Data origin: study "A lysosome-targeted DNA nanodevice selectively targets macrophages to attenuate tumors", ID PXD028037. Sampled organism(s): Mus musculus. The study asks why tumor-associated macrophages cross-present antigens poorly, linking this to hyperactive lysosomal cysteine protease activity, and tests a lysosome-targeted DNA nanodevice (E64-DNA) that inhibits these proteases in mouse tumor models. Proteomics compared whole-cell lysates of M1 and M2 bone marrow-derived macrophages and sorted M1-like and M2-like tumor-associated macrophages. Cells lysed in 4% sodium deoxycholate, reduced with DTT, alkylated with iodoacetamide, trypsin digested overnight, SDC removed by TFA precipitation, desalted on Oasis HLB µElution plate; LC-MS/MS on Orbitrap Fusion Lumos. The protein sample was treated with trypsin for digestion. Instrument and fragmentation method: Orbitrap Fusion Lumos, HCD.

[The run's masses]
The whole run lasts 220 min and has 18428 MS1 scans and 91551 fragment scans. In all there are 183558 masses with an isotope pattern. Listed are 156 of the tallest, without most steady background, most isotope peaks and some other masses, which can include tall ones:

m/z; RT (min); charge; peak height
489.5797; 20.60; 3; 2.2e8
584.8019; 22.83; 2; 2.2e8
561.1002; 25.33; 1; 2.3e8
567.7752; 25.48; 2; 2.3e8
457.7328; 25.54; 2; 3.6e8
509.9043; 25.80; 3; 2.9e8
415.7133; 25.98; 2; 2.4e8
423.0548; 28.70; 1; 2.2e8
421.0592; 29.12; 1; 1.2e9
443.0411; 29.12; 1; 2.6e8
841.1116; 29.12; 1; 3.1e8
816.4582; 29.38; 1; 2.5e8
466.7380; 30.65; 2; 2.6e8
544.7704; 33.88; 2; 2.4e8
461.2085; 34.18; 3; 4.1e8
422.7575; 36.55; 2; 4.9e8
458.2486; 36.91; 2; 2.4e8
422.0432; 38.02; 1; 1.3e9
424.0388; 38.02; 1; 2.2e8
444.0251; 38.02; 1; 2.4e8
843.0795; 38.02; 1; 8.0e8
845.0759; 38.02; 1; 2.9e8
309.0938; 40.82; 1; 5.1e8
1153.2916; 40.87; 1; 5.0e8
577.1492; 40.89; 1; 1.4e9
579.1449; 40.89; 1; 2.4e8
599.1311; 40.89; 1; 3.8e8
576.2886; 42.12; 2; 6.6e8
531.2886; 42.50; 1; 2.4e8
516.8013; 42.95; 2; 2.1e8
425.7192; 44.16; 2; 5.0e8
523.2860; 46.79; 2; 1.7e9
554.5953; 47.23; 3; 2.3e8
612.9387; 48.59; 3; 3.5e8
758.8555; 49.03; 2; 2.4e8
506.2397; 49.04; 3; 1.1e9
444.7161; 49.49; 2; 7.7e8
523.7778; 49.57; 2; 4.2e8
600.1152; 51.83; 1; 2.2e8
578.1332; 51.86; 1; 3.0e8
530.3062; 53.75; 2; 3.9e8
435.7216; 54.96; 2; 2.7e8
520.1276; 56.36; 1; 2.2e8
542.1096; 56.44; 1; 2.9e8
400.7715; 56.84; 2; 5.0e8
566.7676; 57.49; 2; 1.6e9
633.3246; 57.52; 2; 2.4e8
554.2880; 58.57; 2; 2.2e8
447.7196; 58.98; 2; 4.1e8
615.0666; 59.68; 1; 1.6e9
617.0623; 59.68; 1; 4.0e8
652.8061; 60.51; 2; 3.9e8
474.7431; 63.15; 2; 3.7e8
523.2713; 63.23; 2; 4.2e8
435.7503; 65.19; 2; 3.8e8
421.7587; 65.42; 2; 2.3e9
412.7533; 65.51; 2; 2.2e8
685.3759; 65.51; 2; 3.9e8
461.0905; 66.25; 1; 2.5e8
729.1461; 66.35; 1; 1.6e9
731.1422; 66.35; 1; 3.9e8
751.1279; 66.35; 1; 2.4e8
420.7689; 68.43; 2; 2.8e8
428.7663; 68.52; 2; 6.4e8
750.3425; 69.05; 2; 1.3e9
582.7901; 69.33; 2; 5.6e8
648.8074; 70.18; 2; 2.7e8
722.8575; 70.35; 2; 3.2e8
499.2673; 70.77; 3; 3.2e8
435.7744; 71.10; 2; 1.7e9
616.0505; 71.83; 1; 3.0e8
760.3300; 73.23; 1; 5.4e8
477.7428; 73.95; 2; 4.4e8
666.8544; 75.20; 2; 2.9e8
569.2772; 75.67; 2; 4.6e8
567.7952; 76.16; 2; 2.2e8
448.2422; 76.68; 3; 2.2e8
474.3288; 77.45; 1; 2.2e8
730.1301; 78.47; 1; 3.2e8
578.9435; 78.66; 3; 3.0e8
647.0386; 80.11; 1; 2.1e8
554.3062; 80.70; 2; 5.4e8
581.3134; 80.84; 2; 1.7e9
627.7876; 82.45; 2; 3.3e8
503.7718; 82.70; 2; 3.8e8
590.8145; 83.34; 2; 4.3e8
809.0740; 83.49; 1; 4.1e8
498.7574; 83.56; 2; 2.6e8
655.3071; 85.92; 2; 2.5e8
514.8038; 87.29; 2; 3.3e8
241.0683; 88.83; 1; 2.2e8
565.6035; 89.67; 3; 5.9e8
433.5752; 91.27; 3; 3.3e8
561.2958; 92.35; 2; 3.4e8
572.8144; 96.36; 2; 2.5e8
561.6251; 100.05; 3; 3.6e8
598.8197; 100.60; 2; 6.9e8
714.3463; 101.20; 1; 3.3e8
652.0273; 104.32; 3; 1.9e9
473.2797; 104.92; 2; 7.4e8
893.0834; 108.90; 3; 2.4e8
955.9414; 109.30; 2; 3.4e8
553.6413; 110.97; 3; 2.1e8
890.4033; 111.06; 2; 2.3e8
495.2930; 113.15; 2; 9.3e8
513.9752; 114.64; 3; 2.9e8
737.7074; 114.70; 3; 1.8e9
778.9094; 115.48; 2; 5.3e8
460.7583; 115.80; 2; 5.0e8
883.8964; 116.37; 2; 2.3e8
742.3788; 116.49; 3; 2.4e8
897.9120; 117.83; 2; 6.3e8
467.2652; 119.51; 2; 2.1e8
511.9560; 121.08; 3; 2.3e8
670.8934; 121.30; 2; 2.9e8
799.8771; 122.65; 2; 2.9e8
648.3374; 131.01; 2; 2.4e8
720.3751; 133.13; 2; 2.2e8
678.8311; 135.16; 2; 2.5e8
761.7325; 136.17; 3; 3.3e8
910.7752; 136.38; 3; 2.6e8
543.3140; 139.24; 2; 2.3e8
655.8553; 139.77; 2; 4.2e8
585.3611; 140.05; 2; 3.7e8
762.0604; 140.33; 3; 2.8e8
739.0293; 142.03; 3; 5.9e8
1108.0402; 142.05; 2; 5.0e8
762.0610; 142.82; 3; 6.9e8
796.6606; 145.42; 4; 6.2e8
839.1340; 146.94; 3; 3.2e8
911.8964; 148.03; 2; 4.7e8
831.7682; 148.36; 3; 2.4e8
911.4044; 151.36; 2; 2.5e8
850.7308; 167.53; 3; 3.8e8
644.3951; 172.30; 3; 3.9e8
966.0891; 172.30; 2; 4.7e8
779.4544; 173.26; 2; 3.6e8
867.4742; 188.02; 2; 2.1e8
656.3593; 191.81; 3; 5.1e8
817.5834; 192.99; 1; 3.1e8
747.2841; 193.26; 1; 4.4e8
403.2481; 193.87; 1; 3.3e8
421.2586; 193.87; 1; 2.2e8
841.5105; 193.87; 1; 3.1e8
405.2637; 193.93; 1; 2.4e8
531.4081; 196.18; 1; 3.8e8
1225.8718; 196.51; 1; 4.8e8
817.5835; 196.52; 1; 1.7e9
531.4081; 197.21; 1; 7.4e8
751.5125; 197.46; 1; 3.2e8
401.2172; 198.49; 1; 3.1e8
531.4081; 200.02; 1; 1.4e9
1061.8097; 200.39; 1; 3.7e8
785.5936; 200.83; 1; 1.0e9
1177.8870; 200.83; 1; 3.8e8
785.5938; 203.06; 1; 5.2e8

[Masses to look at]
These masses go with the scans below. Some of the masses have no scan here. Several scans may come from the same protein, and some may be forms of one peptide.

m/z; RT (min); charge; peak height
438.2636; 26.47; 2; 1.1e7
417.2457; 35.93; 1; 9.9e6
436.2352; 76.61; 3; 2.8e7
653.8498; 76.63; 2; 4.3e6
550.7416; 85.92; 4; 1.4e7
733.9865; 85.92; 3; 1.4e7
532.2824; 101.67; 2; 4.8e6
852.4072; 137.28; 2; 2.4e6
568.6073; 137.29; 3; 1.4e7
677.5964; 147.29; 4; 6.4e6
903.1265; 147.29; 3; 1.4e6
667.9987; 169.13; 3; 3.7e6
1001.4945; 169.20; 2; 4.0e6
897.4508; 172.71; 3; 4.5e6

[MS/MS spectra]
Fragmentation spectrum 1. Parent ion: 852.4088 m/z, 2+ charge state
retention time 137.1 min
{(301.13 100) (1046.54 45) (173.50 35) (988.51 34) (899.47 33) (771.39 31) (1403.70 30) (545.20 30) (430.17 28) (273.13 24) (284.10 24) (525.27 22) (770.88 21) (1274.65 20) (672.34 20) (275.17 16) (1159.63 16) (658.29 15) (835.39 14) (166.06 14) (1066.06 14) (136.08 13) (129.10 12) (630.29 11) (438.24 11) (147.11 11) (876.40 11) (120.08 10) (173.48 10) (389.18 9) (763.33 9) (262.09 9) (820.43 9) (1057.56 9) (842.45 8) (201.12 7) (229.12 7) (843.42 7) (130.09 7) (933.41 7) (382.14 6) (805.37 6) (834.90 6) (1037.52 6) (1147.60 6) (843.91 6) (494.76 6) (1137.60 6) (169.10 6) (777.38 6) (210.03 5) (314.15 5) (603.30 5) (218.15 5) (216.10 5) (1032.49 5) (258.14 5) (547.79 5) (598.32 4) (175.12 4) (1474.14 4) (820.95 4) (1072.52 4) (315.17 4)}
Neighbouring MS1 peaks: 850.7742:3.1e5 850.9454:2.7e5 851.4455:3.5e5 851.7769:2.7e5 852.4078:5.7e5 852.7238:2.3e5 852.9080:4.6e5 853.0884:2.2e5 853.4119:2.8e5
Matched peaks: 147.11 (y(1)) | 218.15 (y(2)) | 275.17 (y(3)) | 438.24 (y(4)) | 525.27 (y(5)) | 672.34 (y(6)) | 842.45 (y(8)) | 899.47 (y(9)) | 1046.54 (y(10)) | 1159.63 (y(11)) | 1274.65 (y(12)) | 1403.70 (y(13)) | 770.88 (y(14)²⁺) | 301.13 (b(2)) | 430.17 (b(3)) | 545.20 (b(4)) | 658.29 (b(5)) | 805.37 (b(6)) | 933.41 (b(8)) | 1032.49 (b(9)) | 129.10 (y(1)-H2O) | 130.09 (y(1)-NH3) | 201.12 (y(2)-NH3) | 258.14 (y(3)-NH3) | 273.13 (a(2)) | 630.29 (a(5)) | 843.91 (p-NH3²⁺) | 229.12 (int. DI) | 382.14 (int. HED) | 120.08 (imm(F)) | 136.08 (imm(Y))
Leading candidate: YHEDIFGAVFSYGAK
Probability: 0.99

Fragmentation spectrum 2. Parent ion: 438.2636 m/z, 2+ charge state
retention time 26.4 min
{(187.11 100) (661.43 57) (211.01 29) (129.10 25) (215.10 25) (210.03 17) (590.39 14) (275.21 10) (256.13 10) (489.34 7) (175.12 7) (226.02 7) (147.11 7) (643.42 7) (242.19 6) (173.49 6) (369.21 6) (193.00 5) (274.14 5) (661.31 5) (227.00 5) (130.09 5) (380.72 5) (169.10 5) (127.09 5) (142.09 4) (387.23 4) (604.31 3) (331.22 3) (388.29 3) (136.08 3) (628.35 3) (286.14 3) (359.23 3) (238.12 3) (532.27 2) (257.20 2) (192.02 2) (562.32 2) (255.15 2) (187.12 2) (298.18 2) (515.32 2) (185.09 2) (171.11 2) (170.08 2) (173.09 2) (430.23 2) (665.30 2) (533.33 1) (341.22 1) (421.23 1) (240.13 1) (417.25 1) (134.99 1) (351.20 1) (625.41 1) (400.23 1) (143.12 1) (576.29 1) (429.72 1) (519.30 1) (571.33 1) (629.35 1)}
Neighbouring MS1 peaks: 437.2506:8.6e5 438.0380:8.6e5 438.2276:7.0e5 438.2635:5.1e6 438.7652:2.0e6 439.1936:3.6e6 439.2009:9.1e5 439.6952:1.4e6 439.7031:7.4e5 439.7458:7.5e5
Matched peaks: 147.11 (y(1)) | 275.21 (y(2)) | 388.29 (y(3)) | 489.34 (y(4)) | 590.39 (y(5)) | 661.43 (y(6)) | 331.22 (y(6)²⁺) | 215.10 (b(2)) | 286.14 (b(3)) | 129.10 (y(1)-H2O) | 130.09 (y(1)-NH3) | 257.20 (y(2)-H2O) | 643.42 (y(6)-H2O) | 187.11 (a(2)) | 143.12 (int. VA-CO) | 171.11 (int. VA) | 173.09 (int. AT) | 242.19 (int. LK) | 256.13 (int. ATT-H2O) | 274.14 (int. ATT) | 387.23 (int. ATTL)
Leading candidate: DVATTLKK
Probability: 0.99

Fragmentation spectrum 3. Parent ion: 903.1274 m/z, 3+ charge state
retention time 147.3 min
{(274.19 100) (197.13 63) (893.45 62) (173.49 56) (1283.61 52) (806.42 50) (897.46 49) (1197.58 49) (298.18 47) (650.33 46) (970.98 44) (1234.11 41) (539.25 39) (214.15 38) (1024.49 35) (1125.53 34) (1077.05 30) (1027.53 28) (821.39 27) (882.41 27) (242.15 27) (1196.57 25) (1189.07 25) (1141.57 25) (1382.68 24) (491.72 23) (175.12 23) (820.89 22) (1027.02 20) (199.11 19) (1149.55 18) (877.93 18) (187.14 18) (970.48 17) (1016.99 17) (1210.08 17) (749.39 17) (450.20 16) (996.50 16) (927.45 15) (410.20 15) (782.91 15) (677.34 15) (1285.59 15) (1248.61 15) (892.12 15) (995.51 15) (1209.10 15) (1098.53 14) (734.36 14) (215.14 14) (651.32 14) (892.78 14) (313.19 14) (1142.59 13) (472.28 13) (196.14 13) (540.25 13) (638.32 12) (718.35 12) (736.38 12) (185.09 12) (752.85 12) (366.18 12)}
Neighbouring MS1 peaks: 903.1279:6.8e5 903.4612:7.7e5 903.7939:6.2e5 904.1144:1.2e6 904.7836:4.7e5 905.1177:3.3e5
Matched peaks: 175.12 (y(1)) | 274.19 (y(2)) | 882.41 (y(7)) | 995.51 (y(8)) | 820.89 (y(14)²⁺) | 970.48 (y(17)²⁺) | 1027.02 (y(18)²⁺) | 242.15 (b(2)) | 313.19 (b(3)) | 1189.07 (y(21)-H2O²⁺) | 410.20 (b(4)-NH3) | 539.25 (b(5)-NH3) | 638.32 (b(6)-NH3) | 1209.10 (b(22)-NH3²⁺) | 214.15 (a(2)) | 897.46 (p-NH3³⁺) | 821.39 (y(14)²⁺ 13C) | 996.50 (y(8) 13C) | 1027.53 (y(18)²⁺ 13C)
Leading candidate: QLANEVLSVLHGEQGHLYIC[+57.0215]GDVR
Probability: 0.90

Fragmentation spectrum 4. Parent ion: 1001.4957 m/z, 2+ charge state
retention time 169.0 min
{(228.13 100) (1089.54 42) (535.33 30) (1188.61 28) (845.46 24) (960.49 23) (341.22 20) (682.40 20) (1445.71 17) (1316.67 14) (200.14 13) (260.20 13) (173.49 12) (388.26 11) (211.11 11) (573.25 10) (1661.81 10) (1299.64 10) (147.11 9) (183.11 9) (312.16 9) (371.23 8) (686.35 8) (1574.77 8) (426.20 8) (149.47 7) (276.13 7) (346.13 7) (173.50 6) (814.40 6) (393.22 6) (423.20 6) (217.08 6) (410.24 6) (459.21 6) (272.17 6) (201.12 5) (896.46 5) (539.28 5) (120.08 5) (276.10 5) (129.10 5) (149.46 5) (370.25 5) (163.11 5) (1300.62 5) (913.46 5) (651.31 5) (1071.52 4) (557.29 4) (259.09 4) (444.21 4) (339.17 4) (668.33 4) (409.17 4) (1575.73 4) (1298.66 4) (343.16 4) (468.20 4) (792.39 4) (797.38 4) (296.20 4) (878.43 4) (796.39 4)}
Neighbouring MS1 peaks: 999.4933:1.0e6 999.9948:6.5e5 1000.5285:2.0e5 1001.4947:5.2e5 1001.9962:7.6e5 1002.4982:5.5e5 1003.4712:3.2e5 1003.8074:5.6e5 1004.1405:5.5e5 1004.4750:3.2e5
Matched peaks: 147.11 (y(1)) | 260.20 (y(2)) | 388.26 (y(3)) | 535.33 (y(4)) | 682.40 (y(5)) | 845.46 (y(6)) | 960.49 (y(7)) | 1089.54 (y(8)) | 1188.61 (y(9)) | 1316.67 (y(10)) | 1445.71 (y(11)) | 1574.77 (y(12)) | 1661.81 (y(13)) | 228.13 (b(2)) | 341.22 (b(3)) | 557.29 (b(5)) | 686.35 (b(6)) | 814.40 (b(7)) | 913.46 (b(8)) | 129.10 (y(1)-H2O) | 370.25 (y(3)-H2O) | 371.23 (y(3)-NH3) | 1071.52 (y(8)-H2O) | 1298.66 (y(10)-H2O) | 1299.64 (y(10)-NH3) | 211.11 (b(2)-NH3) | 410.24 (b(4)-H2O) | 539.28 (b(5)-H2O) | 668.33 (b(6)-H2O) | 796.39 (b(7)-H2O) | 797.38 (b(7)-NH3) | 896.46 (b(8)-NH3) | 200.14 (a(2)) | 183.11 (int. LS-H2O) | 201.12 (int. LS) | 217.08 (int. SE) | 259.09 (int. EE) | 276.13 (int. FQ) | 346.13 (int. SEE) | 444.21 (int. NLSE) | 459.21 (int. LSEE) | 120.08 (imm(F))
Leading candidate: LNLSEEQVEDYFFQLK
Probability: 0.99

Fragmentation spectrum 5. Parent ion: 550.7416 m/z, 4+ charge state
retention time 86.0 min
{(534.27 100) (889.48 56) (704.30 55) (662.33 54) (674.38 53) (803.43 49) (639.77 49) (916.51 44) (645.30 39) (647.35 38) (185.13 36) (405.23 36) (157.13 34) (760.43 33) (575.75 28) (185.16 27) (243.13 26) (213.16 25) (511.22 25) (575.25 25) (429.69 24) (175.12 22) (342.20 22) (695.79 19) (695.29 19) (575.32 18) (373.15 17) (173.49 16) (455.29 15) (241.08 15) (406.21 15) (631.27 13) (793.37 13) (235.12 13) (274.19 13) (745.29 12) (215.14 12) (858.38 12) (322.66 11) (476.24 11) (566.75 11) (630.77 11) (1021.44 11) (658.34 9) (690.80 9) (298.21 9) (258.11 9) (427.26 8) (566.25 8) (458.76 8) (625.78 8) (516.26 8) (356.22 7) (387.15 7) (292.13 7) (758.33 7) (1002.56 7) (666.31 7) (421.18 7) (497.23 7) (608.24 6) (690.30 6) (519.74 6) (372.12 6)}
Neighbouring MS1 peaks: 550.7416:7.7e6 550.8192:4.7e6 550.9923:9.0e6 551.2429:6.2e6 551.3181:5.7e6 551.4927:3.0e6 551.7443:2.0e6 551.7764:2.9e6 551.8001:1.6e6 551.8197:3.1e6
Matched peaks: 175.12 (y(1)) | 274.19 (y(2)) | 405.23 (y(3)) | 534.27 (y(4)) | 662.33 (y(5)) | 793.37 (y(6)) | 235.12 (b(2)) | 745.29 (b(6)) | 373.15 (b(6)²⁺) | 858.38 (b(7)) | 429.69 (b(7)²⁺) | 1021.44 (b(8)) | 511.22 (b(8)²⁺) | 575.25 (b(9)²⁺) | 639.77 (b(10)²⁺) | 704.30 (b(11)²⁺) | 516.26 (y(4)-H2O) | 645.30 (y(5)-NH3) | 322.66 (y(5)-H2O²⁺) | 566.25 (b(9)-H2O²⁺) | 630.77 (b(10)-H2O²⁺) | 695.29 (b(11)-H2O²⁺) | 695.79 (b(11)-NH3²⁺) | 258.11 (int. QE) | 292.13 (int. YQ) | 387.15 (int. QEE) | 566.75 (b(9)-H2O²⁺ 13C) | 575.75 (b(9)²⁺ 13C) | 631.27 (b(10)-H2O²⁺ 13C)
Leading candidate: HPEEDHLYQEEMQEMVR
Probability: 0.99
Another precursor seems to contribute: VLELIQSSGR (2+), giving 213.16 (b(2)) | 342.20 (b(3)) | 406.21 (y(4)) | 455.29 (b(4)) | 647.35 (y(6)) | 760.43 (y(7)) | 889.48 (y(8)) | 1002.56 (y(9))

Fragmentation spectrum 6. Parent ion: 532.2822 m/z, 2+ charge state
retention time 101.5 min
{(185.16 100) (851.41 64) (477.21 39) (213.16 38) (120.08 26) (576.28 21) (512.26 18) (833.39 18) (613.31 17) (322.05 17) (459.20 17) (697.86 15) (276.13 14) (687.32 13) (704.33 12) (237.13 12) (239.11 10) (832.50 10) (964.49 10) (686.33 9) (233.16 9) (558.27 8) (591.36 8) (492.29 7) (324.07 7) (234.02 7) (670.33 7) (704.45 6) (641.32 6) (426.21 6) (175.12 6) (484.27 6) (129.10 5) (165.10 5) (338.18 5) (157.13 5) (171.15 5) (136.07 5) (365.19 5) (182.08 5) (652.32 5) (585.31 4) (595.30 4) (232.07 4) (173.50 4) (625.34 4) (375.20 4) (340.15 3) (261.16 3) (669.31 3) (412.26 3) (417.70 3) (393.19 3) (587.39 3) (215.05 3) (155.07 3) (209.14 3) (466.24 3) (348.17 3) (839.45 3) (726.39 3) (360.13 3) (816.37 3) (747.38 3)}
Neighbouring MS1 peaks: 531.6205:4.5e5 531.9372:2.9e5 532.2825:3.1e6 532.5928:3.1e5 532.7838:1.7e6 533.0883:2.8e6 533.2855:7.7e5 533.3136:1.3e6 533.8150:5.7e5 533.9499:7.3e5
Matched peaks: 182.08 (y(1)) | 340.15 (y(3)) | 477.21 (y(4)) | 239.11 (y(4)²⁺) | 576.28 (y(5)) | 704.33 (y(6)) | 851.41 (y(7)) | 426.21 (y(7)²⁺) | 964.49 (y(8)) | 213.16 (b(2)) | 459.20 (y(4)-H2O) | 558.27 (y(5)-H2O) | 686.33 (y(6)-H2O) | 687.32 (y(6)-NH3) | 833.39 (y(7)-H2O) | 417.70 (y(7)-NH3²⁺) | 185.16 (a(2)) | 209.14 (int. VH-CO) | 233.16 (int. LF-CO) | 237.13 (int. VH) | 261.16 (int. LF) | 276.13 (int. FQ) | 338.18 (int. VHT) | 365.19 (int. QVH) | 375.20 (int. FQV) | 466.24 (int. QVHT) | 512.26 (int. FQVH) | 120.08 (imm(F)) | 136.07 (imm(Y))
Leading candidate: VLFQVHTGY
Probability: 0.99

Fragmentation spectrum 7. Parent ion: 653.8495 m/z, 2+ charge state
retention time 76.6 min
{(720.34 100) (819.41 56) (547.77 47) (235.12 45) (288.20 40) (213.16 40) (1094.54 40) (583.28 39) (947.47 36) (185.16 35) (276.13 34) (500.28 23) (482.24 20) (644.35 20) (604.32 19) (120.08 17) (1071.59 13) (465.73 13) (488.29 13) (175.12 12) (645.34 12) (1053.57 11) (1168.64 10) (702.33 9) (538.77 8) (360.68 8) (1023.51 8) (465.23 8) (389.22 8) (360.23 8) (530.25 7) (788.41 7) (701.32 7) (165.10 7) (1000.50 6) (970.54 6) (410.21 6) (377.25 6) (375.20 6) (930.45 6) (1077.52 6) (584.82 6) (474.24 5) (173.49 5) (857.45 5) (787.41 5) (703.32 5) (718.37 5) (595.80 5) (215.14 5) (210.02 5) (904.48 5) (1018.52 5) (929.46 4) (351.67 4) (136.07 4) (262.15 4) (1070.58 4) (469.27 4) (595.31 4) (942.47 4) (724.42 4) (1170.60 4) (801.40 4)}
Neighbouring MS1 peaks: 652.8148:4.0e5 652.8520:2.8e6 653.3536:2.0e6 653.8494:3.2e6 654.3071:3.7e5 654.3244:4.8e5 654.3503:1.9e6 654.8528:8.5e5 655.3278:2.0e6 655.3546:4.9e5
Against scan 6, this peptide measures about 243.13 Da heavier. Recurring here: scan 6's b(2). Shifted by that mass, divided by the ion's charge: scan 6's y(3) to 583.28 (y(5) here), y(4) to 720.34 (y(6) here), y(4)²⁺ to 360.68 (y(6)²⁺ here), y(5) to 819.41 (y(7) here), y(6) to 947.47 (y(8) here).
Matched peaks: 175.12 (y(1)) | 262.15 (y(2)) | 482.24 (y(4)) | 583.28 (y(5)) | 720.34 (y(6)) | 360.68 (y(6)²⁺) | 819.41 (y(7)) | 410.21 (y(7)²⁺) | 947.47 (y(8)) | 474.24 (y(8)²⁺) | 1094.54 (y(9)) | 547.77 (y(9)²⁺) | 604.32 (y(10)²⁺) | 213.16 (b(2)) | 360.23 (b(3)) | 488.29 (b(4)) | 724.42 (b(6)) | 702.33 (y(6)-H2O) | 351.67 (y(6)-H2O²⁺) | 801.40 (y(7)-H2O) | 929.46 (y(8)-H2O) | 930.45 (y(8)-NH3) | 465.23 (y(8)-H2O²⁺) | 465.73 (y(8)-NH3²⁺) | 538.77 (y(9)-H2O²⁺) | 595.31 (y(10)-H2O²⁺) | 595.80 (y(10)-NH3²⁺) | 185.16 (a(2)) | 645.34 (p-NH3²⁺) | 276.13 (int. FQ) | 375.20 (int. FQV) | 389.22 (int. LFQ) | 120.08 (imm(F)) | 136.07 (imm(Y))
Leading candidate: VLFQVHTGYSR
Probability: 0.99

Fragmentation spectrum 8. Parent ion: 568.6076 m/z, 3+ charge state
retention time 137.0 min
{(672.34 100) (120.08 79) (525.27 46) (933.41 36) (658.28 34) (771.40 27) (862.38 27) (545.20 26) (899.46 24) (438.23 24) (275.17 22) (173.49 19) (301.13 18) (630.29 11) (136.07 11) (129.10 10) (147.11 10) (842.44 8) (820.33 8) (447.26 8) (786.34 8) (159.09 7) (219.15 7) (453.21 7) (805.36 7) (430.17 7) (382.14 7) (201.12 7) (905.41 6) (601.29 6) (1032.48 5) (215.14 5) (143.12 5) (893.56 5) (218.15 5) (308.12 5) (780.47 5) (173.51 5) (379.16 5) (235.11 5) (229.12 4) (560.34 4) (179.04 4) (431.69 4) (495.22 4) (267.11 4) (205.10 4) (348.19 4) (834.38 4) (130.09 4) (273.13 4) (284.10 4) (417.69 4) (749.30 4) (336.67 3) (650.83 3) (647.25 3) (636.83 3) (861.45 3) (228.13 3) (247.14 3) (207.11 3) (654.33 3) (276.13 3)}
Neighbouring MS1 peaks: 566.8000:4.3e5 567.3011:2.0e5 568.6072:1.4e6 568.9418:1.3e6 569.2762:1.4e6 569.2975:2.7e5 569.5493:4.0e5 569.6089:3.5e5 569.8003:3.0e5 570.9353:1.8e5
Same neutral mass as scan 1, at another charge and at about the same time. The peaks in common include scan 1's y(1), y(2), y(3), y(4), y(5), y(6), y(8) and y(9).
Matched peaks: 147.11 (y(1)) | 218.15 (y(2)) | 275.17 (y(3)) | 438.23 (y(4)) | 525.27 (y(5)) | 672.34 (y(6)) | 336.67 (y(6)²⁺) | 771.40 (y(7)) | 842.44 (y(8)) | 899.46 (y(9)) | 301.13 (b(2)) | 430.17 (b(3)) | 545.20 (b(4)) | 658.28 (b(5)) | 805.36 (b(6)) | 862.38 (b(7)) | 431.69 (b(7)²⁺) | 933.41 (b(8)) | 1032.48 (b(9)) | 129.10 (y(1)-H2O) | 130.09 (y(1)-NH3) | 201.12 (y(2)-NH3) | 654.33 (y(6)-H2O) | 273.13 (a(2)) | 630.29 (a(5)) | 834.38 (a(7)) | 905.41 (a(8)) | 205.10 (int. FG) | 207.11 (int. FS-CO) | 219.15 (int. VF-CO) | 228.13 (int. GAV) | 229.12 (int. DI) | 235.11 (int. FS) | 247.14 (int. VF) | 267.11 (int. HE) | 276.13 (int. FGA) | 308.12 (int. SYG) | 379.16 (int. SYGA) | 382.14 (int. HED) | 495.22 (int. HEDI) | 120.08 (imm(F)) | 136.07 (imm(Y))
Leading candidate: YHEDIFGAVFSYGAK
Probability: 0.99

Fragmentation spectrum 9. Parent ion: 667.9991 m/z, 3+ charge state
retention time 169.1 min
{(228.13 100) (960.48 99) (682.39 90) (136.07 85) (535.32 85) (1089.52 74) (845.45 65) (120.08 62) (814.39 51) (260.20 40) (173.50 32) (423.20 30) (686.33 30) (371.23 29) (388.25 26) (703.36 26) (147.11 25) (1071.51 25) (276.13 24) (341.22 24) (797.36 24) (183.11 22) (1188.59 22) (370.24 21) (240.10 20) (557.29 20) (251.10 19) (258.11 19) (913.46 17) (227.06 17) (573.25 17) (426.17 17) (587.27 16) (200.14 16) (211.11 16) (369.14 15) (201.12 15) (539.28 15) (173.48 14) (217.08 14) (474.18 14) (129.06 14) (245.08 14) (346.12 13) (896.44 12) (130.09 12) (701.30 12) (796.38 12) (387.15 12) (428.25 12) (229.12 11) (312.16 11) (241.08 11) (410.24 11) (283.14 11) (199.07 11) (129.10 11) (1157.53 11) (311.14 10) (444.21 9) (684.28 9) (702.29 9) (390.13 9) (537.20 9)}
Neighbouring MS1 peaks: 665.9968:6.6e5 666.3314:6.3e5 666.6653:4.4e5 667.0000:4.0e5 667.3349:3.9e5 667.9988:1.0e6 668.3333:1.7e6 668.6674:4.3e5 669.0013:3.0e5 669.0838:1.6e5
Same neutral mass as scan 4, at another charge and at about the same time. The peaks in common include scan 4's y(2), y(3), y(4), y(5), y(6), y(7), y(8) and y(9).
Matched peaks: 147.11 (y(1)) | 260.20 (y(2)) | 388.25 (y(3)) | 535.32 (y(4)) | 682.39 (y(5)) | 845.45 (y(6)) | 960.48 (y(7)) | 1089.52 (y(8)) | 1188.59 (y(9)) | 228.13 (b(2)) | 341.22 (b(3)) | 428.25 (b(4)) | 557.29 (b(5)) | 686.33 (b(6)) | 814.39 (b(7)) | 913.46 (b(8)) | 1157.53 (b(10)) | 129.10 (y(1)-H2O) | 130.09 (y(1)-NH3) | 370.24 (y(3)-H2O) | 371.23 (y(3)-NH3) | 1071.51 (y(8)-H2O) | 211.11 (b(2)-NH3) | 410.24 (b(4)-H2O) | 539.28 (b(5)-H2O) | 796.38 (b(7)-H2O) | 797.36 (b(7)-NH3) | 896.44 (b(8)-NH3) | 200.14 (a(2)) | 183.11 (int. LS-H2O) | 199.07 (int. SE-H2O) | 201.12 (int. LS) | 217.08 (int. SE) | 227.06 (int. ED-H2O) | 229.12 (int. VE) | 240.10 (int. EQ-H2O) | 245.08 (int. ED) | 258.11 (int. EQ) | 276.13 (int. FQ) | 283.14 (int. YF-CO) | 311.14 (int. YF) | 346.12 (int. SEE) | 369.14 (int. EEQ-H2O) | 387.15 (int. EEQ) | 423.20 (int. FFQ) | 426.17 (int. DYF) | 444.21 (int. NLSE) | 474.18 (int. SEEQ) | 120.08 (imm(F)) | 136.07 (imm(Y))
Leading candidate: LNLSEEQVEDYFFQLK
Probability: 0.99

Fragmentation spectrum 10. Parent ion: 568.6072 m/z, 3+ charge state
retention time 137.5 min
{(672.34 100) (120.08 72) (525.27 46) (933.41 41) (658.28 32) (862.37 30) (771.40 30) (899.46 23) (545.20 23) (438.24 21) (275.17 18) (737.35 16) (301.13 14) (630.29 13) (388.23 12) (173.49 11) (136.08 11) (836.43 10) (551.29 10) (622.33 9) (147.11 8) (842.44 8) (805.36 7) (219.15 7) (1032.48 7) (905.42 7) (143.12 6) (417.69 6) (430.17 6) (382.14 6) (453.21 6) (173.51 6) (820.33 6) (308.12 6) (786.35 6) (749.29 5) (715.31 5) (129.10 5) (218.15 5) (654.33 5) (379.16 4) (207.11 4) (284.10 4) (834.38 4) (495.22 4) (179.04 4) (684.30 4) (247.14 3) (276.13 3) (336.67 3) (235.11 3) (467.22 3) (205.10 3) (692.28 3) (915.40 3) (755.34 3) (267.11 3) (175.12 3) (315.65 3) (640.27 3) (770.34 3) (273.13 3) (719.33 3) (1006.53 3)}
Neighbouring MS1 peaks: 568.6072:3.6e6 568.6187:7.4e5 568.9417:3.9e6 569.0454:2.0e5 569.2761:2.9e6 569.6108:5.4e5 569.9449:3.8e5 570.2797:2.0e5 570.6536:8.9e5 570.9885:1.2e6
The same precursor as scan 8. Shared peaks include that scan's y(3), y(4), y(5), y(6), y(6)²⁺, y(7), y(8) and y(9).
Matched peaks: 147.11 (y(1)) | 218.15 (y(2)) | 275.17 (y(3)) | 438.24 (y(4)) | 525.27 (y(5)) | 672.34 (y(6)) | 336.67 (y(6)²⁺) | 771.40 (y(7)) | 842.44 (y(8)) | 899.46 (y(9)) | 301.13 (b(2)) | 430.17 (b(3)) | 545.20 (b(4)) | 658.28 (b(5)) | 805.36 (b(6)) | 862.37 (b(7)) | 933.41 (b(8)) | 1032.48 (b(9)) | 129.10 (y(1)-H2O) | 654.33 (y(6)-H2O) | 640.27 (b(5)-H2O) | 915.40 (b(8)-H2O) | 273.13 (a(2)) | 630.29 (a(5)) | 834.38 (a(7)) | 905.42 (a(8)) | 205.10 (int. FG) | 207.11 (int. FS-CO) | 219.15 (int. VF-CO) | 235.11 (int. FS) | 247.14 (int. VF) | 267.11 (int. HE) | 276.13 (int. FGA) | 308.12 (int. SYG) | 379.16 (int. SYGA) | 382.14 (int. HED) | 495.22 (int. HEDI) | 120.08 (imm(F)) | 136.08 (imm(Y))
Leading candidate: YHEDIFGAVFSYGAK
Probability: 0.99
Another precursor seems to contribute: FTSSFQGIVDAYGVGR (3+), giving 175.12 (y(1)) | 388.23 (y(4)) | 551.29 (y(5)) | 622.33 (y(6)) | 737.35 (y(7)) | 755.34 (b(7)) | 836.43 (y(8)) | 1006.53 (y(10))

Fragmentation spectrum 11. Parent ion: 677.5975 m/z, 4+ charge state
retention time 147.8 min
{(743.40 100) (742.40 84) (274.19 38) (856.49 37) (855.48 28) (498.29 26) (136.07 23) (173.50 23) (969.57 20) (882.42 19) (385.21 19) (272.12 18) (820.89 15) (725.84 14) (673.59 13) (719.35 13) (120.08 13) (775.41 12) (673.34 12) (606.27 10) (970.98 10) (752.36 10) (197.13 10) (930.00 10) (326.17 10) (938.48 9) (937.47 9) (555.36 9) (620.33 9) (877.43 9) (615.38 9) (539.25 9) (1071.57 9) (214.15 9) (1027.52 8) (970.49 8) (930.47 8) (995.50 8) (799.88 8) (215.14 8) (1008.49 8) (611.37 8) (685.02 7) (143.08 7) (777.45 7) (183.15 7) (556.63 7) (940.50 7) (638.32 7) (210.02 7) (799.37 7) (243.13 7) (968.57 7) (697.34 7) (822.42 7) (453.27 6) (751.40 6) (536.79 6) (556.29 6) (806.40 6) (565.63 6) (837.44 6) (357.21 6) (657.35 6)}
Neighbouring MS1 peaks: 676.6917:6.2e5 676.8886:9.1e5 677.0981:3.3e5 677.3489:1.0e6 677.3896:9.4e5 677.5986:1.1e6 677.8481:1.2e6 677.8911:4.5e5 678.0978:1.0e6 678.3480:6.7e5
The same neutral mass as scan 3, in a different charge state. The peaks in common include scan 3's y(2), y(7), y(8), y(14)²⁺ and y(17)²⁺.
Matched peaks: 274.19 (y(2)) | 606.27 (y(5)) | 719.35 (y(6)) | 882.42 (y(7)) | 995.50 (y(8)) | 752.36 (y(13)²⁺) | 820.89 (y(14)²⁺) | 877.43 (y(15)²⁺) | 970.49 (y(17)²⁺) | 685.02 (y(18)³⁺) | 539.25 (b(5)-NH3) | 638.32 (b(6)-NH3) | 751.40 (b(7)-NH3) | 837.44 (b(8)-H2O) | 214.15 (a(2)) | 673.34 (p-NH3⁴⁺) | 136.07 (imm(Y)) | 673.59 (p-NH3⁴⁺ 13C)
Leading candidate: QLANEVLSVLHGEQGHLYIC[+57.0215]GDVR
Probability: 0.90
Another precursor seems to contribute: AAELLLPAAAAWR (2+), giving 143.08 (b(2)) | 272.12 (b(3)) | 385.21 (b(4)) | 498.29 (b(5)) | 611.37 (b(6)) | 742.40 (y(7)) | 855.48 (y(8)) | 968.57 (y(9))

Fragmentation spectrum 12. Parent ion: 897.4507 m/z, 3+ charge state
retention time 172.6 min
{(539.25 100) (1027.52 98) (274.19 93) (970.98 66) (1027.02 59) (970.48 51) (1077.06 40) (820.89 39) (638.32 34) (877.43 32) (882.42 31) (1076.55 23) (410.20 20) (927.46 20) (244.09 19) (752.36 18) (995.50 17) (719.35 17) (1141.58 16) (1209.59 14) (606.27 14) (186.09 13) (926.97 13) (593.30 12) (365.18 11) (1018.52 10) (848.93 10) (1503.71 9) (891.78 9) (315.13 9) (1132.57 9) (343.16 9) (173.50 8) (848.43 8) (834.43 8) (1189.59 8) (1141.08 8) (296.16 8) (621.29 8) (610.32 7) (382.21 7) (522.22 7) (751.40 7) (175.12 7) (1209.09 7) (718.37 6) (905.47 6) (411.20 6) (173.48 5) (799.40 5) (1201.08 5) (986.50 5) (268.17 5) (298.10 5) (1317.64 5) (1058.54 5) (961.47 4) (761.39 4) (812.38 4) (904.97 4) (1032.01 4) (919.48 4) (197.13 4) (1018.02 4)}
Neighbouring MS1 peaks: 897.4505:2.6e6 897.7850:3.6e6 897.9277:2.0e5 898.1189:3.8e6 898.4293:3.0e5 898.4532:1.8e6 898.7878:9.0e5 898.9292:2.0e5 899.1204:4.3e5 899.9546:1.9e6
Compared with scan 3, this peptide measures about 17.03 Da lighter. Shared peaks include scan 3's y(1), y(2), y(7), y(8), y(14)²⁺, y(17)²⁺ and y(18)²⁺. Moved by the same mass: scan 3's b(3) to 296.16.
Matched peaks: 175.12 (y(1)) | 274.19 (y(2)) | 606.27 (y(5)) | 719.35 (y(6)) | 882.42 (y(7)) | 995.50 (y(8)) | 1132.57 (y(9)) | 1189.59 (y(10)) | 1317.64 (y(11)) | 1503.71 (y(13)) | 752.36 (y(13)²⁺) | 820.89 (y(14)²⁺) | 877.43 (y(15)²⁺) | 926.97 (y(16)²⁺) | 970.48 (y(17)²⁺) | 1027.02 (y(18)²⁺) | 1076.55 (y(19)²⁺) | 1141.08 (y(20)²⁺) | 296.16 (b(3)) | 410.20 (b(4)) | 539.25 (b(5)) | 638.32 (b(6)) | 751.40 (b(7)) | 848.43 (b(16)²⁺) | 904.97 (b(17)²⁺) | 986.50 (b(18)²⁺) | 1209.09 (b(22)²⁺) | 812.38 (y(14)-NH3²⁺) | 961.47 (y(17)-H2O²⁺) | 1018.02 (y(18)-H2O²⁺) | 1018.52 (y(18)-NH3²⁺) | 522.22 (b(5)-NH3) | 621.29 (b(6)-NH3) | 197.13 (a(2)) | 268.17 (a(3)) | 382.21 (a(4)) | 610.32 (a(6)) | 891.78 (p-NH3³⁺) | 186.09 (int. AN) | 244.09 (int. NE) | 315.13 (int. ANE) | 343.16 (int. NEV) | 848.93 (b(16)²⁺ 13C) | 905.47 (b(17)²⁺ 13C) | 927.46 (y(16)²⁺ 13C) | 970.98 (y(17)²⁺ 13C) | 1027.52 (y(18)²⁺ 13C) | 1077.06 (y(19)²⁺ 13C) | 1141.58 (y(20)²⁺ 13C) | 1209.59 (b(22)²⁺ 13C)
Leading candidate: [-17.0265]-QLANEVLSVLHGEQGHLYIC[+57.0215]GDVR
Probability: 0.99

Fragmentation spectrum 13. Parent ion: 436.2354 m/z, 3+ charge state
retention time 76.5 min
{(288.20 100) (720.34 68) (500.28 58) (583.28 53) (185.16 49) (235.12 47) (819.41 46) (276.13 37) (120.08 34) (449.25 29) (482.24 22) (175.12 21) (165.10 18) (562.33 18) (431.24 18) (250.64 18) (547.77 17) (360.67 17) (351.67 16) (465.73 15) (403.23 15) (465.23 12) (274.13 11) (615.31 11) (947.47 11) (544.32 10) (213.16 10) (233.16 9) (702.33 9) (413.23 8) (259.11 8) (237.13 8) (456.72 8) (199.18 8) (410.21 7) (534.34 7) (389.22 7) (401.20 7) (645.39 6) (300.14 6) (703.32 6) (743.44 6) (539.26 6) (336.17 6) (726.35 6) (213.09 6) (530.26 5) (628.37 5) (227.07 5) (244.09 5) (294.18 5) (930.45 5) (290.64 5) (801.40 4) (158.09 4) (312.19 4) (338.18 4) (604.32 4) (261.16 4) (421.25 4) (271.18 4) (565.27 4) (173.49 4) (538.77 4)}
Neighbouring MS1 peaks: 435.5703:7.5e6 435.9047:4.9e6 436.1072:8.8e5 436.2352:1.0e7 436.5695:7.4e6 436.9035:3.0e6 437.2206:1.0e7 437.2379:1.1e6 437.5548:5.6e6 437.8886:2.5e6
The same neutral mass as scan 7, in a different charge state and at about the same time. Recurring here: scan 7's y(5), y(6), y(6)²⁺, y(7), y(7)²⁺, y(8), y(9)²⁺ and y(10)²⁺.
Matched peaks: 175.12 (y(1)) | 482.24 (y(4)) | 583.28 (y(5)) | 720.34 (y(6)) | 360.67 (y(6)²⁺) | 819.41 (y(7)) | 410.21 (y(7)²⁺) | 947.47 (y(8)) | 547.77 (y(9)²⁺) | 604.32 (y(10)²⁺) | 213.16 (b(2)) | 158.09 (y(1)-NH3) | 565.27 (y(5)-H2O) | 702.33 (y(6)-H2O) | 351.67 (y(6)-H2O²⁺) | 801.40 (y(7)-H2O) | 401.20 (y(7)-H2O²⁺) | 930.45 (y(8)-NH3) | 465.23 (y(8)-H2O²⁺) | 465.73 (y(8)-NH3²⁺) | 538.77 (y(9)-H2O²⁺) | 539.26 (y(9)-NH3²⁺) | 185.16 (a(2)) | 233.16 (int. LF-CO) | 237.13 (int. VH) | 261.16 (int. LF) | 276.13 (int. FQ) | 338.18 (int. VHT) | 389.22 (int. LFQ) | 120.08 (imm(F))
Leading candidate: VLFQVHTGYSR
Probability: 0.99
Another precursor seems to contribute: HPTLLQDPDLR (3+), giving 235.12 (b(2)) | 288.20 (y(2)) | 336.17 (b(3)) | 403.23 (y(3)) | 449.25 (b(4)) | 500.28 (y(4)) | 562.33 (b(5)) | 615.31 (y(5))

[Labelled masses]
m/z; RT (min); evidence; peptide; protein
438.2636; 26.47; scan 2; DVATTLKK; Nos2
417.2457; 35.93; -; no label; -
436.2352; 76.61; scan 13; VLFQVHTGYSR; Nos2
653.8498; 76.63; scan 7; VLFQVHTGYSR; Nos2
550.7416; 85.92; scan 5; HPEEDHLYQEEMQEMVR; Nos2
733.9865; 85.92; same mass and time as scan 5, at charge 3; HPEEDHLYQEEMQEMVR; Nos2
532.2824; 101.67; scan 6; VLFQVHTGY; Nos2
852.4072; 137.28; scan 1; YHEDIFGAVFSYGAK; Nos2
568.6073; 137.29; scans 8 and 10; YHEDIFGAVFSYGAK; Nos2
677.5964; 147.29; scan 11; QLANEVLSVLHGEQGHLYIC[+57.0215]GDVR; Nos2
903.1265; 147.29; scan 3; QLANEVLSVLHGEQGHLYIC[+57.0215]GDVR; Nos2
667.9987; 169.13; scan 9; LNLSEEQVEDYFFQLK; Nos2
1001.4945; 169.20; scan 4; LNLSEEQVEDYFFQLK; Nos2
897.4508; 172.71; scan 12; [-17.0265]-QLANEVLSVLHGEQGHLYIC[+57.0215]GDVR; Nos2

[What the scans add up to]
- Scans 1, 2, 3, 4, 5, 6, 7, 8, 9, 10, 11, 12 and 13: 7 peptides of Nitric oxide synthase, inducible (Nos2, P29477). These scans cover residues 1012-1028, 1031-1041, 1057-1080, 1084-1091, 1097-1112 and 1117-1131 of its 1144 residues.